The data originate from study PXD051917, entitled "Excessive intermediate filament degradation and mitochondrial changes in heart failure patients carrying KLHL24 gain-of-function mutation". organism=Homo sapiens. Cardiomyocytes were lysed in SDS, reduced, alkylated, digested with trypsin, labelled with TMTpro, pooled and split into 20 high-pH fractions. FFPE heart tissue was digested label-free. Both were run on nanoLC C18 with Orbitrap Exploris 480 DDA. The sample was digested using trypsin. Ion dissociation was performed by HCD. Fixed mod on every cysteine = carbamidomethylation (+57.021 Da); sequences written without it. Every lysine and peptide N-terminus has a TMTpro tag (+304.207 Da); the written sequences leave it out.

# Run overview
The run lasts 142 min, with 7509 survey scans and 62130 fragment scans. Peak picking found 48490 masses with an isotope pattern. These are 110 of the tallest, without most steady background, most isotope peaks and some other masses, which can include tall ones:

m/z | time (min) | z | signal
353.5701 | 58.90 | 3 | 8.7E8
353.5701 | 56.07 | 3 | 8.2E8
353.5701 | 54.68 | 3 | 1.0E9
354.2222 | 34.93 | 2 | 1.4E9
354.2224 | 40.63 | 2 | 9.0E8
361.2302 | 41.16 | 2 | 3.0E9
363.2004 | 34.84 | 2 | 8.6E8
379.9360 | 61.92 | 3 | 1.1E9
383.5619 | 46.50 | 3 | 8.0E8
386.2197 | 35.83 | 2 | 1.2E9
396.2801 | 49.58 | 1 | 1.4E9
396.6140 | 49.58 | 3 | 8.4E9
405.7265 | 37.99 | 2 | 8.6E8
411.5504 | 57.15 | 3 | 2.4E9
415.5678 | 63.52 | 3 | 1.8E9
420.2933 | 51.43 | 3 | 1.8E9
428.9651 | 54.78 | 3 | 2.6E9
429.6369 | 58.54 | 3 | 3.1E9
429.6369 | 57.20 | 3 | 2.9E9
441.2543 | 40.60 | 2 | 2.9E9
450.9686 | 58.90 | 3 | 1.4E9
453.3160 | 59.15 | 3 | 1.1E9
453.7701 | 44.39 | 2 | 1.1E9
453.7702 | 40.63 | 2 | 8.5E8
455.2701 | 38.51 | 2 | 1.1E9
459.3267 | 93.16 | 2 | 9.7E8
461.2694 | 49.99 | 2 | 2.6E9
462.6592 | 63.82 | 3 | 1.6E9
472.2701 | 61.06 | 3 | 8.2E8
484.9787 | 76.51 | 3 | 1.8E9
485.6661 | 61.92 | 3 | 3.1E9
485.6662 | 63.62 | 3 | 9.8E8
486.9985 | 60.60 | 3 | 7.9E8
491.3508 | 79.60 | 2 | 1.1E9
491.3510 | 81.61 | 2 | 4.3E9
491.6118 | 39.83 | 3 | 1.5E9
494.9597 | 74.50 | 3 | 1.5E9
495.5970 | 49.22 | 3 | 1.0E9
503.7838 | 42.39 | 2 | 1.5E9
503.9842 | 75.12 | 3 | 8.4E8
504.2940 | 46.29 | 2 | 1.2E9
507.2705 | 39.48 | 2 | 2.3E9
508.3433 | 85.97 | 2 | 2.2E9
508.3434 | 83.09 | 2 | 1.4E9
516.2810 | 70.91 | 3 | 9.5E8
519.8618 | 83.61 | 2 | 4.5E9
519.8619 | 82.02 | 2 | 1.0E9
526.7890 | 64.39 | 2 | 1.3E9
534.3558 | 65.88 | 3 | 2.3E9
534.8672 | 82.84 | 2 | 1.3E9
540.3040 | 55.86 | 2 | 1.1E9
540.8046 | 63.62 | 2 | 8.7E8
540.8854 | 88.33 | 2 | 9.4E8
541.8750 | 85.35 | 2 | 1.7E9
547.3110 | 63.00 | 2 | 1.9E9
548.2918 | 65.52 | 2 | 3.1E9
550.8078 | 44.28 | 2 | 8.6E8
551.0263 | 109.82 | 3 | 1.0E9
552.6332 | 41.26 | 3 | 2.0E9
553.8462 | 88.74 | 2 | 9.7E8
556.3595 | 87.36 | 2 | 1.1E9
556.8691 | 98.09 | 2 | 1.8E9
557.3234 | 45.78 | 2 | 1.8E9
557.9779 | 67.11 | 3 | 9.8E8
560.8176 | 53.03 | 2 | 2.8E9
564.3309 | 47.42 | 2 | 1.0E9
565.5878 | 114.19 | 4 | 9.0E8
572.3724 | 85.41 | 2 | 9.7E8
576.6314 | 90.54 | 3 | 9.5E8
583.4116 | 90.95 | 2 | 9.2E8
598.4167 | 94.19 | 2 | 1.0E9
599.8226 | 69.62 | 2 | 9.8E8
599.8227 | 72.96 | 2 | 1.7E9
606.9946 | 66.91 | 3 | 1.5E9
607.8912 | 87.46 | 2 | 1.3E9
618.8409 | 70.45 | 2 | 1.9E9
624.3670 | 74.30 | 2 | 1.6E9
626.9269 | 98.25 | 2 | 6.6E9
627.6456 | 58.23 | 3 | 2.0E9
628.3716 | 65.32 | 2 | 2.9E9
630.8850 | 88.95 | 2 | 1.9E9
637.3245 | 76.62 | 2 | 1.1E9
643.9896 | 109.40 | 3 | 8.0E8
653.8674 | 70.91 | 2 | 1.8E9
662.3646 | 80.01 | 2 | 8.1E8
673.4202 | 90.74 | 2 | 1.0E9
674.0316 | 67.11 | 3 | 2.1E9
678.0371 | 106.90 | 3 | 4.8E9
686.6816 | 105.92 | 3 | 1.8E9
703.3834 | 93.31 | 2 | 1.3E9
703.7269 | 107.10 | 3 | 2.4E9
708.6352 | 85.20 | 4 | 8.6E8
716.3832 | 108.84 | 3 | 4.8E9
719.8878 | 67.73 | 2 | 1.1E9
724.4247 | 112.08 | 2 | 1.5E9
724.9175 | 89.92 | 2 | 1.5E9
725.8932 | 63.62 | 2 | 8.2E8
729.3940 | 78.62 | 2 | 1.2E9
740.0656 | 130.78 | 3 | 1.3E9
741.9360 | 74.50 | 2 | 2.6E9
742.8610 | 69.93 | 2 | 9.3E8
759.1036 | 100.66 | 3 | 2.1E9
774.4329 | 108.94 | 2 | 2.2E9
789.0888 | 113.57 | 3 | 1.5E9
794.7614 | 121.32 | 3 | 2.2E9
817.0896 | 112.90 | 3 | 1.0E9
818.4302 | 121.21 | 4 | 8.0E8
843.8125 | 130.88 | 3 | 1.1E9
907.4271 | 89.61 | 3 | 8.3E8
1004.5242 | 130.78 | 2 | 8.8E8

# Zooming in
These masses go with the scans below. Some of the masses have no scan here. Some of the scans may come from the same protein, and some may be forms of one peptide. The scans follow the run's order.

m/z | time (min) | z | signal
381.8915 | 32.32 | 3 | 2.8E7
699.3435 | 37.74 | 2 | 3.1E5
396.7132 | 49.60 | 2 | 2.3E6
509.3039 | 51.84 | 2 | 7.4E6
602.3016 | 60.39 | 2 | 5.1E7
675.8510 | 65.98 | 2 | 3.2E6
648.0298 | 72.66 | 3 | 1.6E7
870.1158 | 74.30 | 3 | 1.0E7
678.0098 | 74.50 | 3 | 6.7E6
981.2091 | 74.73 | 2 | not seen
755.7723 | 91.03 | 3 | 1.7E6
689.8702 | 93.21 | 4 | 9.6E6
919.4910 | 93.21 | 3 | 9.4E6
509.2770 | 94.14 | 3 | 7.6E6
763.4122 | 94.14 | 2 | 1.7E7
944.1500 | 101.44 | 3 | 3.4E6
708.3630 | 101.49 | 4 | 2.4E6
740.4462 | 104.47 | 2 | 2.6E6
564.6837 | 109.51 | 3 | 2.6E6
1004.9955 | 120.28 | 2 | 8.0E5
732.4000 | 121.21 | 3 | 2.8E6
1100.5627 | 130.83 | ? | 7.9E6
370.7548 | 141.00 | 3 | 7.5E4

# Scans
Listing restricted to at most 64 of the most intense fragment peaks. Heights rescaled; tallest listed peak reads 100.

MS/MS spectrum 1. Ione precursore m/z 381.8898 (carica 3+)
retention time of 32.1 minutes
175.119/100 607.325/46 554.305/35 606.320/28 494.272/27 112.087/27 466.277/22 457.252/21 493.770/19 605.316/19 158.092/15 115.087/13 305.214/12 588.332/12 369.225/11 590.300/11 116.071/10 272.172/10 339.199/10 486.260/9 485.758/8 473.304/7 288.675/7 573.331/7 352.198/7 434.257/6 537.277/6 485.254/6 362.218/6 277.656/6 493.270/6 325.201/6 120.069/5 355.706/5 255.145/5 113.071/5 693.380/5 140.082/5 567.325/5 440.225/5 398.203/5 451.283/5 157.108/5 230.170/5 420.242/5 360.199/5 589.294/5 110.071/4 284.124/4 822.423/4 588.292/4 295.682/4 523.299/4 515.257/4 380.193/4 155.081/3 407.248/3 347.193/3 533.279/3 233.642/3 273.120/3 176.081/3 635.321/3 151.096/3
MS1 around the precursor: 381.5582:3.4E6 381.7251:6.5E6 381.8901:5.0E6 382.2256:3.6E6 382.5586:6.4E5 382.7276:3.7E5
Rank 1: ERPPGQR (prob. 99%)
Peak labels: 112.087 immonium R-NH3, 157.108 y1-H2O, 158.092 y1-NH3, 175.119 y1, 277.656 y5++, 295.682 b2++, 305.214 cleaved tag, 347.193 y6-NH3++, 355.706 y6++, 360.199 y3, 380.193 PPGQ internal, 434.257 b1, 440.225 y4-NH3, 457.252 y4, 537.277 y5-NH3, 554.305 y5, 573.331 b2-NH3, 693.380 y6-NH3

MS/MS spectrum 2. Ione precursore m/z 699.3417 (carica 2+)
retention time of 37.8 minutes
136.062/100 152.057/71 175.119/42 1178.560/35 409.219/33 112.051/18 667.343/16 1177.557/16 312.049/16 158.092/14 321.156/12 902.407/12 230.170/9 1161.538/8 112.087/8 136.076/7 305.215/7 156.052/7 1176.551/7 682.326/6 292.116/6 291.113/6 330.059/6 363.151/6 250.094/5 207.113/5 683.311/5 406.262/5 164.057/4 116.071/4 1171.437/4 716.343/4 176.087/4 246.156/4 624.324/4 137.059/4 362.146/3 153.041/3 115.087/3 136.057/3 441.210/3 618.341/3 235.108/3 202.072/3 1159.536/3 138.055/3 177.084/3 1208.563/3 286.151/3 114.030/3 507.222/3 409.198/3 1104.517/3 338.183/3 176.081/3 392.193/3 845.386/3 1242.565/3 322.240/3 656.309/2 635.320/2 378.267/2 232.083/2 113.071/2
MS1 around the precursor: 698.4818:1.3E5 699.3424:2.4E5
Rank 1: TM(+15.99)ENQGNQR (prob. 90%)
Peak labels: 112.087 immonium R-NH3, 158.092 y1-NH3, 175.119 y1, 286.151 y2-NH3, 305.215 cleaved tag, 378.267 a1, 406.262 b1, 618.341 b3-CH4SO, 667.343 p-CH4SO++, 716.343 y6, 845.386 y7

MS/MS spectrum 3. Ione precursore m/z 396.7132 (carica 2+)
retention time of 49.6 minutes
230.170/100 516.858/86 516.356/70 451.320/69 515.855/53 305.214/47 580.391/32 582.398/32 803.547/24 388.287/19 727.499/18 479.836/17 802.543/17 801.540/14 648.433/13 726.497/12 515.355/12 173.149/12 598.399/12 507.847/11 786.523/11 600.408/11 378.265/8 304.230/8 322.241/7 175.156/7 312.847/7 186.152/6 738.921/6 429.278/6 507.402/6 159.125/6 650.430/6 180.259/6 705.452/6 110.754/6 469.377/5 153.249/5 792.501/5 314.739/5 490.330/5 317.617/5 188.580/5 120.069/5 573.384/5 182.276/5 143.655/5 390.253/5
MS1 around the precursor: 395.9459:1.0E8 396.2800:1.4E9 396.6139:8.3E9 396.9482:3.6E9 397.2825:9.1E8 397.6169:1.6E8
Rank 1: no reliable match

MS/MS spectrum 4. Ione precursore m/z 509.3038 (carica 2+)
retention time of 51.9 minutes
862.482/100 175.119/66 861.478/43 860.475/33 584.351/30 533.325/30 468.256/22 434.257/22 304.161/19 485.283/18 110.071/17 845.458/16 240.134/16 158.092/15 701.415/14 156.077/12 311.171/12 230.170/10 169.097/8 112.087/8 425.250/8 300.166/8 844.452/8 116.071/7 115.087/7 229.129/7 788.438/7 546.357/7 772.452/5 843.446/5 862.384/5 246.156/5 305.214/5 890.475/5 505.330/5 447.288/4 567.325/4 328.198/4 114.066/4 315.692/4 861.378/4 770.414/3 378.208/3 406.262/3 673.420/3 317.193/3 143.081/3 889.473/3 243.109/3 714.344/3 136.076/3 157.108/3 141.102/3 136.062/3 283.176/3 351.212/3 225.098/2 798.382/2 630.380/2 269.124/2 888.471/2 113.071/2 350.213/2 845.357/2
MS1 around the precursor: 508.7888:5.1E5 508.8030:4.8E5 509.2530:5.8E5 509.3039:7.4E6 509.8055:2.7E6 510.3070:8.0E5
Rank 1: EVPAAAR (prob. 99%)
Peak labels: 112.087 immonium R-NH3, 157.108 y1-H2O, 158.092 y1-NH3, 175.119 y1, 229.129 y2-NH3, 240.134 PAA internal, 246.156 y2, 300.166 y3-NH3, 305.214 cleaved tag, 311.171 PAAA internal, 317.193 y3, 406.262 a1, 434.257 b1, 468.256 y5-NH3, 485.283 y5, 505.330 a2, 533.325 b2, 567.325 y6-NH3, 584.351 y6, 630.380 b3, 673.420 a4, 701.415 b4, 772.452 b5

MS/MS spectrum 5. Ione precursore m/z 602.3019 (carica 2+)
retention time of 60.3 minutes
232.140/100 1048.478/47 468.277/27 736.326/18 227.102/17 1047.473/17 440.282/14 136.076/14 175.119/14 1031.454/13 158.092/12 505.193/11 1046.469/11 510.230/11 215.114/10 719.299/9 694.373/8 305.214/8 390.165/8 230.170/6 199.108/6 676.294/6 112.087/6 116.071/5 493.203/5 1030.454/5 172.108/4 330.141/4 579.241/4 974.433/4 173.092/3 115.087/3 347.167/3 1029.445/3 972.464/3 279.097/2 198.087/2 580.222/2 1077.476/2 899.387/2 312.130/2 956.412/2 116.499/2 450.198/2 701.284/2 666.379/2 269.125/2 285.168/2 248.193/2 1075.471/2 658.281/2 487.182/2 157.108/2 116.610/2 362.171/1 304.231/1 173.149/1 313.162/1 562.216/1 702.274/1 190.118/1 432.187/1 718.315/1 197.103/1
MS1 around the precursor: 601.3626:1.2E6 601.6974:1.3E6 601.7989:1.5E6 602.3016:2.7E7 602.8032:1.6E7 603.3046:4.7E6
Rank 1: YPEYDGR (prob. 99%)
Peak labels: 112.087 immonium R-NH3, 136.076 immonium Y, 157.108 y1-H2O, 158.092 y1-NH3, 175.119 y1, 199.108 PE-CO internal, 215.114 y2-NH3, 227.102 PE internal, 232.140 y2, 279.097 YD internal, 305.214 cleaved tag, 330.141 y3-NH3, 347.167 y3, 390.165 PEY internal, 440.282 a1, 468.277 b1, 493.203 y4-NH3, 505.193 PEYD internal, 510.230 y4, 562.216 PEYDG internal, 666.379 a3, 694.373 b3, 718.315 y6-H2O, 719.299 y6-NH3, 736.326 y6, 972.464 b5

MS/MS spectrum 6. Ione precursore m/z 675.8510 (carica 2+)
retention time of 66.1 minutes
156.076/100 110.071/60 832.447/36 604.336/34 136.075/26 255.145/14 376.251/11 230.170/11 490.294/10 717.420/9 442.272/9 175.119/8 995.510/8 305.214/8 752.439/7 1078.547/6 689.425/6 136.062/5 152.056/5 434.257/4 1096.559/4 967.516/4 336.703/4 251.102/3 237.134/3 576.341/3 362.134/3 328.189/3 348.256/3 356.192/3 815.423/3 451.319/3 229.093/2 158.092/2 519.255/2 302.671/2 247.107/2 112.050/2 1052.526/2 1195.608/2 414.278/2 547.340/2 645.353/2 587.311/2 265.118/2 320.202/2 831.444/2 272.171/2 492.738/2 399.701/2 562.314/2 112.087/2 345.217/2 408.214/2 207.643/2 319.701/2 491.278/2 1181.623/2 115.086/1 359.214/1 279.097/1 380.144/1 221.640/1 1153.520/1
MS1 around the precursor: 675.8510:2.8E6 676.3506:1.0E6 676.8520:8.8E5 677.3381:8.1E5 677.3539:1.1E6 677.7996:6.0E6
Rank 1: ANNIDYTVH (prob. 99%)
Peak labels: 110.071 immonium H, 136.075 immonium Y, 156.076 y1, 229.093 NN internal, 237.134 y2-H2O, 247.107 YT-H2O internal, 251.102 DY-CO internal, 255.145 y2, 265.118 YT internal, 279.097 DY internal, 305.214 cleaved tag, 348.256 a1, 356.192 y3, 362.134 DYT-H2O internal, 376.251 b1, 380.144 DYT internal, 490.294 b2, 519.255 y4, 576.341 a3, 587.311 b3-NH3, 604.336 b3, 689.425 a4, 717.420 b4, 815.423 b5-NH3, 832.447 b5, 967.516 a6, 995.510 b6, 1078.547 b7-H2O, 1096.559 b7

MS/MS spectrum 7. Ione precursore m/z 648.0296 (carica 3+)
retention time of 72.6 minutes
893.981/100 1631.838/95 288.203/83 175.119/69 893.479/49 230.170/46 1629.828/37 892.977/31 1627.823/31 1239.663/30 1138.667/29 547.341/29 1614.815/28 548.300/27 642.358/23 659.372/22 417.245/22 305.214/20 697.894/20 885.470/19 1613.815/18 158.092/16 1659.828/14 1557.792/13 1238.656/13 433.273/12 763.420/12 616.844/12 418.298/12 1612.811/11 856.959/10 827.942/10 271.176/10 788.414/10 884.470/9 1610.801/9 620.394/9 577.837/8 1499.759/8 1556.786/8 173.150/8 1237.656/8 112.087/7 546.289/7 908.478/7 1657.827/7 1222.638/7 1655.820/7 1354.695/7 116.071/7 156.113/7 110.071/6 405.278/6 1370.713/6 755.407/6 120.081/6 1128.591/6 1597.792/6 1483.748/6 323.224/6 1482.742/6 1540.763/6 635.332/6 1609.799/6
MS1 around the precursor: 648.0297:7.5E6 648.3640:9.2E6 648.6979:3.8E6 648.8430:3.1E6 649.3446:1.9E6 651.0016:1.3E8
Rank 1: QDSSKELEELR (prob. 99%)
Peak labels: 112.087 immonium R-NH3, 158.092 y1-NH3, 175.119 y1, 271.176 y2-NH3, 288.203 y2, 305.214 cleaved tag, 405.278 a1, 417.245 y3, 433.273 b1, 546.289 y4, 548.300 b2, 577.837 b5++, 635.332 b3, 642.358 b6++, 659.372 y5, 697.894 y9++, 755.407 y10++, 763.420 b8++, 788.414 y6, 827.942 b9++

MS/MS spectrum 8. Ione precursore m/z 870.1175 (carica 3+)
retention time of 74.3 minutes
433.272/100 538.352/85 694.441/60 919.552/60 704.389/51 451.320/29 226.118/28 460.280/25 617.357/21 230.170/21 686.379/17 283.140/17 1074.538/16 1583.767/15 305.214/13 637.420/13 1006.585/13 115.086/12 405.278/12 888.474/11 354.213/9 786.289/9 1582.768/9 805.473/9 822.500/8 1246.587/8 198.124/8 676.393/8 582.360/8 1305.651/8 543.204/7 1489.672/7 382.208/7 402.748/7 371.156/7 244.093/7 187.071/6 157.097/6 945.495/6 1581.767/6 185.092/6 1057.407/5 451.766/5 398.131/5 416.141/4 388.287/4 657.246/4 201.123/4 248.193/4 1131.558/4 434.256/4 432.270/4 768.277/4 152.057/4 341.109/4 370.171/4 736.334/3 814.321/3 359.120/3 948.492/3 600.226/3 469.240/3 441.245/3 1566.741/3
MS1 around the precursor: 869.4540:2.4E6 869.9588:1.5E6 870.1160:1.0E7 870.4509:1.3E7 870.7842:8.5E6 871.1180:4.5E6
Rank 1: QPSSPSGEGDGGELSPQGVSK (prob. 99%)
Peak labels: 157.097 GV internal, 185.092 PS internal, 187.071 GE internal, 198.124 PQ-CO internal, 201.123 LS internal, 226.118 PQ internal, 244.093 GEG internal, 283.140 PQG internal, 305.214 cleaved tag, 359.120 GEGD internal, 370.171 SPQG internal, 371.156 PSGE internal, 382.208 PQGV internal, 402.748 y5-H2O++, 405.278 a1, 433.272 b1, 451.320 y1, 451.766 y6-NH3++, 460.280 y6++, 469.240 PQGVS internal, 538.352 y2, 543.204 PSGEGD internal, 617.357 b3, 637.420 y3, 676.393 a4, 686.379 b4-H2O, 694.441 y4, 704.389 b4, 805.473 y5-NH3, 822.500 y5, 888.474 b6, 919.552 y6, 945.495 b7, 1006.585 y7, 1074.538 b8, 1131.558 b9, 1246.587 b10, 1489.672 b13

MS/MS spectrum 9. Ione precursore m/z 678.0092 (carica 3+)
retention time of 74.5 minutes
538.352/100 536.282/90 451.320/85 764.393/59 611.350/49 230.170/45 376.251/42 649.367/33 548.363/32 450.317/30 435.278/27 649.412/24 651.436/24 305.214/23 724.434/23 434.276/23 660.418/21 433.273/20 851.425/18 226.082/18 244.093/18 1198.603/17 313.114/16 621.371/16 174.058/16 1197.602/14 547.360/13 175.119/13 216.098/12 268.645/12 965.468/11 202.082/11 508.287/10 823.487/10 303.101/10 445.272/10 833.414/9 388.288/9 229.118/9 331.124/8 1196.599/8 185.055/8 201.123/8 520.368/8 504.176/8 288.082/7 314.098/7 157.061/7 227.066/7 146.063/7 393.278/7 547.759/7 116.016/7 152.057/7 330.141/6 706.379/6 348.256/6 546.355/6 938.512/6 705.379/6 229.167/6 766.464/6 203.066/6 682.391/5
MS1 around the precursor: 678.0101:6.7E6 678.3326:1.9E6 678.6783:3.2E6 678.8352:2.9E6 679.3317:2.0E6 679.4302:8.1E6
Rank 1: ACIDSNEDGDLSK (prob. 99%)
Peak labels: 185.055 DS-H2O internal, 201.123 LS internal, 202.082 SN internal, 203.066 DS internal, 216.098 NE-CO internal, 226.082 NE-H2O internal, 229.118 ID internal, 244.093 NE internal, 288.082 DGD internal, 305.214 cleaved tag, 313.114 SNE-H2O internal, 331.124 SNE internal, 348.256 a1, 376.251 b1, 451.320 y1, 508.287 a2, 536.282 b2, 538.352 y2, 621.371 a3, 649.367 b3, 651.436 y3, 764.393 b4, 766.464 y4, 823.487 y5, 833.414 b5-H2O, 851.425 b5, 938.512 y6, 965.468 b6

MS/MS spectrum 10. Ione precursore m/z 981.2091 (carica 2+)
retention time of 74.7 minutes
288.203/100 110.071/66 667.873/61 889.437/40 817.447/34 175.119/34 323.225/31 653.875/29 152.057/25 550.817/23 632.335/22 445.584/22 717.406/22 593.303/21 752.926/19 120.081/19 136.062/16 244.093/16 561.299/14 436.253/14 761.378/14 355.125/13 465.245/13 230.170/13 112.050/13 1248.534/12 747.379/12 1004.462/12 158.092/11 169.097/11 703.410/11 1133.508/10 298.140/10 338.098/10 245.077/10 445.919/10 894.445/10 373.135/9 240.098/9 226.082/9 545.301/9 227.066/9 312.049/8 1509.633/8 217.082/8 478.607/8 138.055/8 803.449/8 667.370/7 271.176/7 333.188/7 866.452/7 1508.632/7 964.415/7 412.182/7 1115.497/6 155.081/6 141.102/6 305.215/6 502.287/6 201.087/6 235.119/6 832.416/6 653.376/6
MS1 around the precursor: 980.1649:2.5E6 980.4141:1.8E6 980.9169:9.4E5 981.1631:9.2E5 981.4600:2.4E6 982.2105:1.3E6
Rank 1: no confident match

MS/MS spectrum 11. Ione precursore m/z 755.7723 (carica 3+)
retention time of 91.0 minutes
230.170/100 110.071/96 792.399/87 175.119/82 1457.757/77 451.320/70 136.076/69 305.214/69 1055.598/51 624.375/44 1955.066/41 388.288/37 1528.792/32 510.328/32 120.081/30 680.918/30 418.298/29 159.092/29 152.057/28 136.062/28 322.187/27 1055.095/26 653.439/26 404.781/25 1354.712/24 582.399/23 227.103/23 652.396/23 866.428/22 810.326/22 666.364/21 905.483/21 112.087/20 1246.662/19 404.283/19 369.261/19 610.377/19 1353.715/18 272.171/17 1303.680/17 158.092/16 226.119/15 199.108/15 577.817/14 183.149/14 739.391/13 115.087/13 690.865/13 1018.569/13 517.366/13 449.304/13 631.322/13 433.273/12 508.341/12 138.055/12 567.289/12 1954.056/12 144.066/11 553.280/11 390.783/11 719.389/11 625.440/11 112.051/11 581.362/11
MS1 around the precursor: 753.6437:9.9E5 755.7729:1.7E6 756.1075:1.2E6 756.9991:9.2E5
Rank 1: KAPGGPMLLPQTYGAR (prob. 99%)
Peak labels: 112.087 immonium R-NH3, 136.076 immonium Y, 158.092 y1-NH3, 175.119 y1, 226.119 APG internal, 305.214 cleaved tag, 369.261 b1++, 404.781 b2++, 510.328 b5++, 553.280 PGGPML internal, 567.289 y5, 624.375 b7++, 680.918 b8++, 792.399 y7, 905.483 y8, 1018.569 y9, 1246.662 y11, 1303.680 y12, 1457.757 y14, 1528.792 y15

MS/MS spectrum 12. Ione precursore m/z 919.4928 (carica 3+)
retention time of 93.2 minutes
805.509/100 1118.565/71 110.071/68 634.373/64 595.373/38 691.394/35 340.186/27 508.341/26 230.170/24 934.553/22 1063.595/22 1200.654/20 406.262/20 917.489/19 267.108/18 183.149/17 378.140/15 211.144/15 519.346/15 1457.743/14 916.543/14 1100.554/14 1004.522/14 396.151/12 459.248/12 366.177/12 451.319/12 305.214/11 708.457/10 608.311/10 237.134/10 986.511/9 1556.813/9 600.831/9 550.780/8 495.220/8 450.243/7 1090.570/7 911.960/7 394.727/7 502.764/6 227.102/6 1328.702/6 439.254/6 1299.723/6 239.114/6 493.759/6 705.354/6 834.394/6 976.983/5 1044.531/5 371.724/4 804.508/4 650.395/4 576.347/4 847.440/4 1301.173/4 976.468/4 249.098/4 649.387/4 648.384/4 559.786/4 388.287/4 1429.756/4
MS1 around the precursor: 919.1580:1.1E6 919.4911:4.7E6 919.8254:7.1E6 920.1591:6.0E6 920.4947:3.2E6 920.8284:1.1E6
Rank 1: TLDGPESNPLEVHEEPLSGK (prob. 99%)
Peak labels: 110.071 immonium H, 183.149 PL-CO internal, 211.144 PL internal, 227.102 PE internal, 237.134 VH internal, 239.114 HE-CO internal, 249.098 HE-H2O internal, 267.108 HE internal, 305.214 cleaved tag, 340.186 PLE internal, 366.177 EVH internal, 378.140 HEE-H2O internal, 396.151 HEE internal, 406.262 b1, 439.254 PLEV internal, 451.319 y1, 495.220 EVHE internal, 508.341 y2, 519.346 b2, 595.373 y3, 600.831 y8++, 634.373 b3, 691.394 b4, 705.354 PLEVHE internal, 708.457 y4, 805.509 y5, 847.440 b13++, 911.960 b14++, 916.543 y6-H2O, 917.489 b6, 934.553 y6, 986.511 b7-H2O, 1004.522 b7, 1063.595 y7, 1090.570 a8, 1100.554 b8-H2O, 1118.565 b8, 1200.654 y8, 1299.723 y9, 1328.702 b10, 1429.756 a11, 1457.743 b11, 1556.813 b12

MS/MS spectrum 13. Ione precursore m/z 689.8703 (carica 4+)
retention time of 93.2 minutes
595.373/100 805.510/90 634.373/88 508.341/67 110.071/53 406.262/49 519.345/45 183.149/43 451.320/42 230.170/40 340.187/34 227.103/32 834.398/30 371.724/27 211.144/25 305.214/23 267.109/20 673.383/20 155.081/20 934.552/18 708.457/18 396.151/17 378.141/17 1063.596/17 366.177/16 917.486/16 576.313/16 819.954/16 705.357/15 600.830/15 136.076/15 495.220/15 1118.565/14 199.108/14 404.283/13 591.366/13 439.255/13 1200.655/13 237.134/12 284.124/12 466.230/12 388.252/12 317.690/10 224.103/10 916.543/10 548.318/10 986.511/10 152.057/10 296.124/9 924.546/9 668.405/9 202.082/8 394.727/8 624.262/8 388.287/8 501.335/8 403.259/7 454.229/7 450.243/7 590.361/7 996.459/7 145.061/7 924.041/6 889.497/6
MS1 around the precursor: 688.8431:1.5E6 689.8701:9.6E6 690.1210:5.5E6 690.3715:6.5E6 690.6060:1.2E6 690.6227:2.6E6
The same neutral mass as scan 12, at another charge and at about the same time. Shared peaks include scan 12's y2, y3, y4, y5, y6, y7, y8 and y8++.
Rank 1: TLDGPESNPLEVHEEPLSGK (prob. 99%)
Peak labels: 110.071 immonium H, 145.061 SG internal, 155.081 GP internal, 183.149 PL-CO internal, 199.108 PE-CO internal, 202.082 SN internal, 211.144 PL internal, 227.103 PE internal, 237.134 VH internal, 267.109 HE internal, 284.124 GPE internal, 305.214 cleaved tag, 340.187 PLE internal, 366.177 EVH internal, 378.141 HEE-H2O internal, 396.151 HEE internal, 403.259 y5++, 406.262 b1, 439.255 PLEV internal, 451.320 y1, 454.229 NPLE internal, 495.220 EVHE internal, 501.335 b2-H2O, 508.341 y2, 519.345 b2, 576.313 PLEVH internal, 595.373 y3, 600.830 y8++, 634.373 b3, 673.383 b4-H2O, 705.357 PLEVHE internal, 708.457 y4, 805.510 y5, 819.954 y12++, 889.497 a6, 916.543 y6-H2O, 917.486 b6, 934.552 y6, 986.511 b7-H2O, 1063.596 y7, 1118.565 b8, 1200.655 y8

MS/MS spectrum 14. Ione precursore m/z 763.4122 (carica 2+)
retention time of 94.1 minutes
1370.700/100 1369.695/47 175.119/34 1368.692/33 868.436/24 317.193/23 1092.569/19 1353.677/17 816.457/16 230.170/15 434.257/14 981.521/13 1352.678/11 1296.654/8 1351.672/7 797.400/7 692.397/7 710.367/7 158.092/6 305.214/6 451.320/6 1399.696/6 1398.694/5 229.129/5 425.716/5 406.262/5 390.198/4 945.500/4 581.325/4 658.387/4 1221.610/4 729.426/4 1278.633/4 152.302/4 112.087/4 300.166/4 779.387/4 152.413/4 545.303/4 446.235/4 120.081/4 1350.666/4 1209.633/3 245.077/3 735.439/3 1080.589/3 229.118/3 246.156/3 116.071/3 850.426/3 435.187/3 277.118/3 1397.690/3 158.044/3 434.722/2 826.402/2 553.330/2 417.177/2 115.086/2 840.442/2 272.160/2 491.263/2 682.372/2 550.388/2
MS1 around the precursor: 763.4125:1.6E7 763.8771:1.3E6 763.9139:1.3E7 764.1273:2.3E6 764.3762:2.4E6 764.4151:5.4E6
Rank 1: EFESAIVEAAR (prob. 99%)
Peak labels: 112.087 immonium R-NH3, 120.081 immonium F, 158.092 y1-NH3, 175.119 y1, 229.129 y2-NH3, 246.156 y2, 272.160 SAI internal, 300.166 y3-NH3, 305.214 cleaved tag, 317.193 y3, 406.262 a1, 434.257 b1, 435.187 FESA internal, 446.235 y4, 545.303 y5, 553.330 a2, 581.325 b2, 658.387 y6, 682.372 a3, 710.367 b3, 729.426 y7, 779.387 b4-H2O, 797.400 b4, 816.457 y8, 840.442 a5, 850.426 b5-H2O, 868.436 b5, 945.500 y9, 981.521 b6, 1080.589 b7, 1092.569 y10, 1209.633 b8

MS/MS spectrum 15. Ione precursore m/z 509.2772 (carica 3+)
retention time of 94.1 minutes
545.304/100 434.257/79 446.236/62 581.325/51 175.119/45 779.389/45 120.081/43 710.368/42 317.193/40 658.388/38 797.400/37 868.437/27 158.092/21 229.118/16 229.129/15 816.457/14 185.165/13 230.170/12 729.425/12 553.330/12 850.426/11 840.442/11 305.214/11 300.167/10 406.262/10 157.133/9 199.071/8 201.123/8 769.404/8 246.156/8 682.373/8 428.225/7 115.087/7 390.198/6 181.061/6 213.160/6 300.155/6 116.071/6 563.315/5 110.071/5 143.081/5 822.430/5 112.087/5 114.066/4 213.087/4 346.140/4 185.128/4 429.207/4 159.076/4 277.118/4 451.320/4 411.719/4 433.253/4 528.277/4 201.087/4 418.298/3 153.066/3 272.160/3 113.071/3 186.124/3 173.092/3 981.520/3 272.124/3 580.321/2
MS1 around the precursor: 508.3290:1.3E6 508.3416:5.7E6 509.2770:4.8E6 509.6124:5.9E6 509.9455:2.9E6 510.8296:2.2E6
The same neutral mass as scan 14, in a different charge state and at about the same time. Recurring here: scan 14's y1, y2, y3, y4, y5, y6, y7 and y8.
Rank 1: EFESAIVEAAR (prob. 99%)
Peak labels: 112.087 immonium R-NH3, 115.087 AA-CO internal, 120.081 immonium F, 143.081 AA internal, 157.133 AI-CO internal, 158.092 y1-NH3, 159.076 SA internal, 173.092 EA-CO internal, 175.119 y1, 185.128 AI internal, 185.165 IV-CO internal, 201.087 EA internal, 201.123 VE-CO internal, 213.160 IV internal, 229.118 VE internal, 229.129 y2-NH3, 246.156 y2, 272.124 EAA internal, 272.160 SAI internal, 277.118 FE internal, 300.155 VEA internal, 300.167 y3-NH3, 305.214 cleaved tag, 317.193 y3, 406.262 a1, 428.225 y4-H2O, 429.207 y4-NH3, 434.257 b1, 446.236 y4, 528.277 y5-NH3, 545.304 y5, 553.330 a2, 563.315 b2-H2O, 581.325 b2, 658.388 y6, 682.373 a3, 710.368 b3, 729.425 y7, 769.404 a4, 779.389 b4-H2O, 797.400 b4, 816.457 y8, 840.442 a5, 850.426 b5-H2O, 868.437 b5, 981.520 b6

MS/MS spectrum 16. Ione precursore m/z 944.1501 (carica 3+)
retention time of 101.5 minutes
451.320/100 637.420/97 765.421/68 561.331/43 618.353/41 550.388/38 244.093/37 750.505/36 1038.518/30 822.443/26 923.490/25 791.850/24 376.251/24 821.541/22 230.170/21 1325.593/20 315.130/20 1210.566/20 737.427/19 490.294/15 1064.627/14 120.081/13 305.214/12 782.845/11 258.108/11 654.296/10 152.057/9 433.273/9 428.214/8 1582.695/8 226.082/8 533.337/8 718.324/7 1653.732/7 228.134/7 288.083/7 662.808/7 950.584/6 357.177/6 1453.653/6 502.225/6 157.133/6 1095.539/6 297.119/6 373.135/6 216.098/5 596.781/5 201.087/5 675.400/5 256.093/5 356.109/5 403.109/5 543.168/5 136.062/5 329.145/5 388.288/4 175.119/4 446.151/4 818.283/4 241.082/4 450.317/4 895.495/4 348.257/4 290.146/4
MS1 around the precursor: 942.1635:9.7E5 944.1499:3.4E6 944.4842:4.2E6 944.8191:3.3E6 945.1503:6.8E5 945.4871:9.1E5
Rank 1: AGGAGFGTDGDDQEAINEAISVK (prob. 99%)
Peak labels: 120.081 immonium F, 201.087 EA internal, 216.098 DQ-CO internal, 228.134 IN internal, 244.093 DQ internal, 258.108 QE internal, 288.083 DGD internal, 297.119 NEA-H2O internal, 305.214 cleaved tag, 315.130 NEA internal, 329.145 QEA internal, 348.257 a1, 357.177 INE internal, 373.135 DQE internal, 376.251 b1, 403.109 DGDD internal, 428.214 EAIN internal, 433.273 b2, 451.320 y1, 490.294 b3, 533.337 a4, 550.388 y2, 561.331 b4, 618.353 b5, 637.420 y3, 737.427 a6, 750.505 y4, 765.421 b6, 821.541 y5, 822.443 b7, 895.495 a8, 923.490 b8, 950.584 y6, 1038.518 b9, 1064.627 y7, 1095.539 b10, 1210.566 b11, 1325.593 b12, 1453.653 b13, 1582.695 b14, 1653.732 b15

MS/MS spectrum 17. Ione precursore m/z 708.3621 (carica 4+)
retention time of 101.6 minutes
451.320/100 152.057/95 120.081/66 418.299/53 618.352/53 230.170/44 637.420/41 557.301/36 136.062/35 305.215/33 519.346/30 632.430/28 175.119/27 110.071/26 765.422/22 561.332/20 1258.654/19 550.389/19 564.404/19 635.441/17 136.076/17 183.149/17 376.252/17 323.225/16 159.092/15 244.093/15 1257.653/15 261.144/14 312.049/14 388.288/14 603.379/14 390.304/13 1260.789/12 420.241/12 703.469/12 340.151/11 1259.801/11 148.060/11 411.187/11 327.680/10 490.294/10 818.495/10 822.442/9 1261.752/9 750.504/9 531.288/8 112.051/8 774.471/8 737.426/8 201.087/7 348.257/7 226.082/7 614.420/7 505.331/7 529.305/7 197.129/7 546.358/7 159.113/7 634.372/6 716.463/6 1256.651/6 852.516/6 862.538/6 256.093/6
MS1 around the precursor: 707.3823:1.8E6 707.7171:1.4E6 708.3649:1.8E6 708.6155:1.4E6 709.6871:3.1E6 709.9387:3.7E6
The same neutral mass as scan 16, at another charge and at about the same time. The peaks in common include scan 16's b4, b5, b6, b7, y1, y2, y3 and y4.
Rank 1: AGGAGFGTDGDDQEAINEAISVK (prob. 90%)
Peak labels: 120.081 immonium F, 305.215 cleaved tag, 348.257 a1, 376.252 b1, 451.320 y1, 490.294 b3, 550.389 y2, 561.332 b4, 618.352 b5, 637.420 y3, 737.426 a6, 750.504 y4, 765.422 b6, 822.442 b7

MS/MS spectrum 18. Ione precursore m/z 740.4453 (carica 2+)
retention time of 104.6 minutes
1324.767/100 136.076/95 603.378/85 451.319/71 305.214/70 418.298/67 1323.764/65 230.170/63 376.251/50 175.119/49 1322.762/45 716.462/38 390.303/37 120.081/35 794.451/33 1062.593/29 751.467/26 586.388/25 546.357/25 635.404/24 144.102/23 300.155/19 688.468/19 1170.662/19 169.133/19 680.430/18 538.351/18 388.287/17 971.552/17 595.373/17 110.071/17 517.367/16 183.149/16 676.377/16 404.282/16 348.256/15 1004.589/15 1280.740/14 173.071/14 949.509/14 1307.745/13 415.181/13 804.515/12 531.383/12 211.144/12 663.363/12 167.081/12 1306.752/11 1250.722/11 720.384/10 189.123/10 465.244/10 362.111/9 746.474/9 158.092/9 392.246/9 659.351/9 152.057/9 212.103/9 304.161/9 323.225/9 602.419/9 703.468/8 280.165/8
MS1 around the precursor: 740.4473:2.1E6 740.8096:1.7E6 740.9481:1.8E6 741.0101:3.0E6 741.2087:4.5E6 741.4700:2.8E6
Rank 1: ILATTPSAVFR (prob. 99%)
Peak labels: 120.081 immonium F, 158.092 y1-NH3, 175.119 y1, 305.214 cleaved tag, 390.303 a1, 418.298 b1, 531.383 b2, 602.419 b3, 659.351 y6-NH3, 676.377 y6, 703.468 b4, 804.515 b5, 949.509 y9, 1062.593 y10

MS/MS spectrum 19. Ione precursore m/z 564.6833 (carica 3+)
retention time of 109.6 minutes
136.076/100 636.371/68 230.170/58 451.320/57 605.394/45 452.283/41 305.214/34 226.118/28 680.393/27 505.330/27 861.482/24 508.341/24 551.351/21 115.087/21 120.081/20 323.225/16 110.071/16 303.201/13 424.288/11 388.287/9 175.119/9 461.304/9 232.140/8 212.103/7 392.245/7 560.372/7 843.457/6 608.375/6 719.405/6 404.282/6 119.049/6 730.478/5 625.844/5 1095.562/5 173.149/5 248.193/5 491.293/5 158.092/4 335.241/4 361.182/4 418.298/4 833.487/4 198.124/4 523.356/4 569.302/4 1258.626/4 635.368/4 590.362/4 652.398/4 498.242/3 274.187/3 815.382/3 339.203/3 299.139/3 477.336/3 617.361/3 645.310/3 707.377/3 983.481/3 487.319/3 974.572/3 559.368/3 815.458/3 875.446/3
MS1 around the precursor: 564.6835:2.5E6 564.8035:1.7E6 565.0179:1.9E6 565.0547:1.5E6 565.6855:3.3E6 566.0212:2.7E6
Rank 1: SLMPQIIPGK (prob. 99%)
Peak labels: 303.201 y3++, 305.214 cleaved tag, 339.203 PQI internal, 392.245 b1, 451.320 y1, 477.336 a2, 487.319 b2-H2O, 505.330 b2, 508.341 y2, 605.394 y3, 608.375 a3, 636.371 b3, 833.487 a5, 861.482 b5, 974.572 b6

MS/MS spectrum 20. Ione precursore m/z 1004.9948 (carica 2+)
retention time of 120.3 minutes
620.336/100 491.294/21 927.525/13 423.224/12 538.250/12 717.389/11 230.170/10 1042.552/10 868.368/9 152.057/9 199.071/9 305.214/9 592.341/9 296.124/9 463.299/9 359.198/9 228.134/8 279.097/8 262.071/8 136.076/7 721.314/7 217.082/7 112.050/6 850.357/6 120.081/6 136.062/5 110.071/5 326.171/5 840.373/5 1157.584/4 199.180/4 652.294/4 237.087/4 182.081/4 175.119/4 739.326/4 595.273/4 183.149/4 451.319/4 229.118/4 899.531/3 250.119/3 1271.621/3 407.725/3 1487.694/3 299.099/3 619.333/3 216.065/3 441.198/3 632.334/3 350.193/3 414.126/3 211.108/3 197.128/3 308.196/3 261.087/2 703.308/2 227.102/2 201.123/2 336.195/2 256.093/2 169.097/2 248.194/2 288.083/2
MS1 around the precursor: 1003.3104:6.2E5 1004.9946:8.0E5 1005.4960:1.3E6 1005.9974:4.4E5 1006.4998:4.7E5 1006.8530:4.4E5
Rank 1: unidentified

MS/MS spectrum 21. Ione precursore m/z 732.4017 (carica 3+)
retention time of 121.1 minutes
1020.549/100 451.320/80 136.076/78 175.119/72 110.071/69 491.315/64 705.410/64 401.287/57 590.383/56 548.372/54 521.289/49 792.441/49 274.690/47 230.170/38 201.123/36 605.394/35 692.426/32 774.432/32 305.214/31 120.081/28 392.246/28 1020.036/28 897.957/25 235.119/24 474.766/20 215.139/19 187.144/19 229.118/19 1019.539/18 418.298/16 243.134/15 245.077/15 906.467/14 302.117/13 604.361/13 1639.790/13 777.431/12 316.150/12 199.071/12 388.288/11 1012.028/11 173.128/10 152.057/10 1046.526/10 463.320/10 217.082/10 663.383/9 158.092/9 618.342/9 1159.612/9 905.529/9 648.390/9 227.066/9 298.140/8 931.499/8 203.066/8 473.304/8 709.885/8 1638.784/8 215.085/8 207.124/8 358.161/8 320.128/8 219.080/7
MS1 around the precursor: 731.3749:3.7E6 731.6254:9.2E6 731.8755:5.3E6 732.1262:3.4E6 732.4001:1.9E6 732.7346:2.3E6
Rank 1: LTEEELLDREFDLLR (prob. 99%)
Peak labels: 120.081 immonium F, 158.092 y1-NH3, 175.119 y1, 305.214 cleaved tag, 401.287 y3, 418.298 b1, 474.766 y7++, 648.390 b3, 663.383 y5, 709.885 y11++, 777.431 b4, 897.957 b12++, 906.467 b5, 931.499 y7-NH3, 1046.526 y8-NH3, 1159.612 y9-NH3
Likely also present: SVVDSLDIESMTIEDEYSGPK, 4+, precursor 731.38. Ions: 451.320 y1, 491.315 b2, 548.372 y2, 590.383 b3, 605.394 y3, 692.426 y4, 705.410 b4, 792.441 b5, 905.529 b6, 1020.549 b7

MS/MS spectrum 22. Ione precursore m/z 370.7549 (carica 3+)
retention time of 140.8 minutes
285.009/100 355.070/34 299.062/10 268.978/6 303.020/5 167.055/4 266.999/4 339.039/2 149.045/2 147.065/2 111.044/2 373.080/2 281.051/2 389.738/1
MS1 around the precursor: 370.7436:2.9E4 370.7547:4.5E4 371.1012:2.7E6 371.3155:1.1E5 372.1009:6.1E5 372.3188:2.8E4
Rank 1: no reliable match

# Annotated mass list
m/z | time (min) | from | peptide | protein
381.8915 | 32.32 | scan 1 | ERPPGQR | CD2BP2
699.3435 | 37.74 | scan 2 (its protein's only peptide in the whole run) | TM(+15.99)ENQGNQR | RANBP6 (rests on one peptide)
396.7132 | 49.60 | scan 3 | unassigned | -
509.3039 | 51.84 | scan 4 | EVPAAAR | SIRT1
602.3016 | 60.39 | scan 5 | YPEYDGR | TPP2
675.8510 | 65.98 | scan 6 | ANNIDYTVH | TPP2
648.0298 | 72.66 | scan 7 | QDSSKELEELR | SART3
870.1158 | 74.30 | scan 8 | QPSSPSGEGDGGELSPQGVSK | RFTN1
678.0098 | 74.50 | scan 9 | ACIDSNEDGDLSK | TPP2
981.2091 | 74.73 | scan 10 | unassigned | -
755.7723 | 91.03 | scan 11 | KAPGGPMLLPQTYGAR | SART3
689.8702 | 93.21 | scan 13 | TLDGPESNPLEVHEEPLSGK | RFTN1
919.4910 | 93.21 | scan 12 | TLDGPESNPLEVHEEPLSGK | RFTN1
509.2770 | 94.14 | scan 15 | EFESAIVEAAR | SART3
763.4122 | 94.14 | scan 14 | EFESAIVEAAR | SART3
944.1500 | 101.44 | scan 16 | AGGAGFGTDGDDQEAINEAISVK | SIRT1
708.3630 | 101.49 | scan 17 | AGGAGFGTDGDDQEAINEAISVK | SIRT1
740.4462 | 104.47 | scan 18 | ILATTPSAVFR | AAAS
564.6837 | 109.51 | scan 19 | SLMPQIIPGK | TMTC3
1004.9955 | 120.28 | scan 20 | unassigned | -
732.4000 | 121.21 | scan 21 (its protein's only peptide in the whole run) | LTEEELLDREFDLLR | BMP2K (rests on one peptide)
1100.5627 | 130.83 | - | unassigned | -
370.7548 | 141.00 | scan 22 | unassigned | -

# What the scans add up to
- Scans 4, 16 and 17: 2 peptides of NAD-dependent protein deacetylase sirtuin-1 (SIRT1, Q96EB6). These scans cover residues 59-65 and 712-734 of its 747 residues.
- Scans 5, 6 and 9: 3 peptides of Tripeptidyl-peptidase 2 (TPP2, P29144). These scans cover residues 30-36, 208-220 and 468-476 of its 1249 residues.
- Scans 7, 11, 14 and 15: 3 peptides of Spliceosome associated factor 3, U4/U6 recycling protein (SART3, Q15020). These scans cover residues 233-243, 436-446 and 891-906 of its 963 residues.
- Scans 8, 12 and 13: 2 peptides of Raftlin (RFTN1, Q14699). These scans cover residues 236-276 of its 578 residues.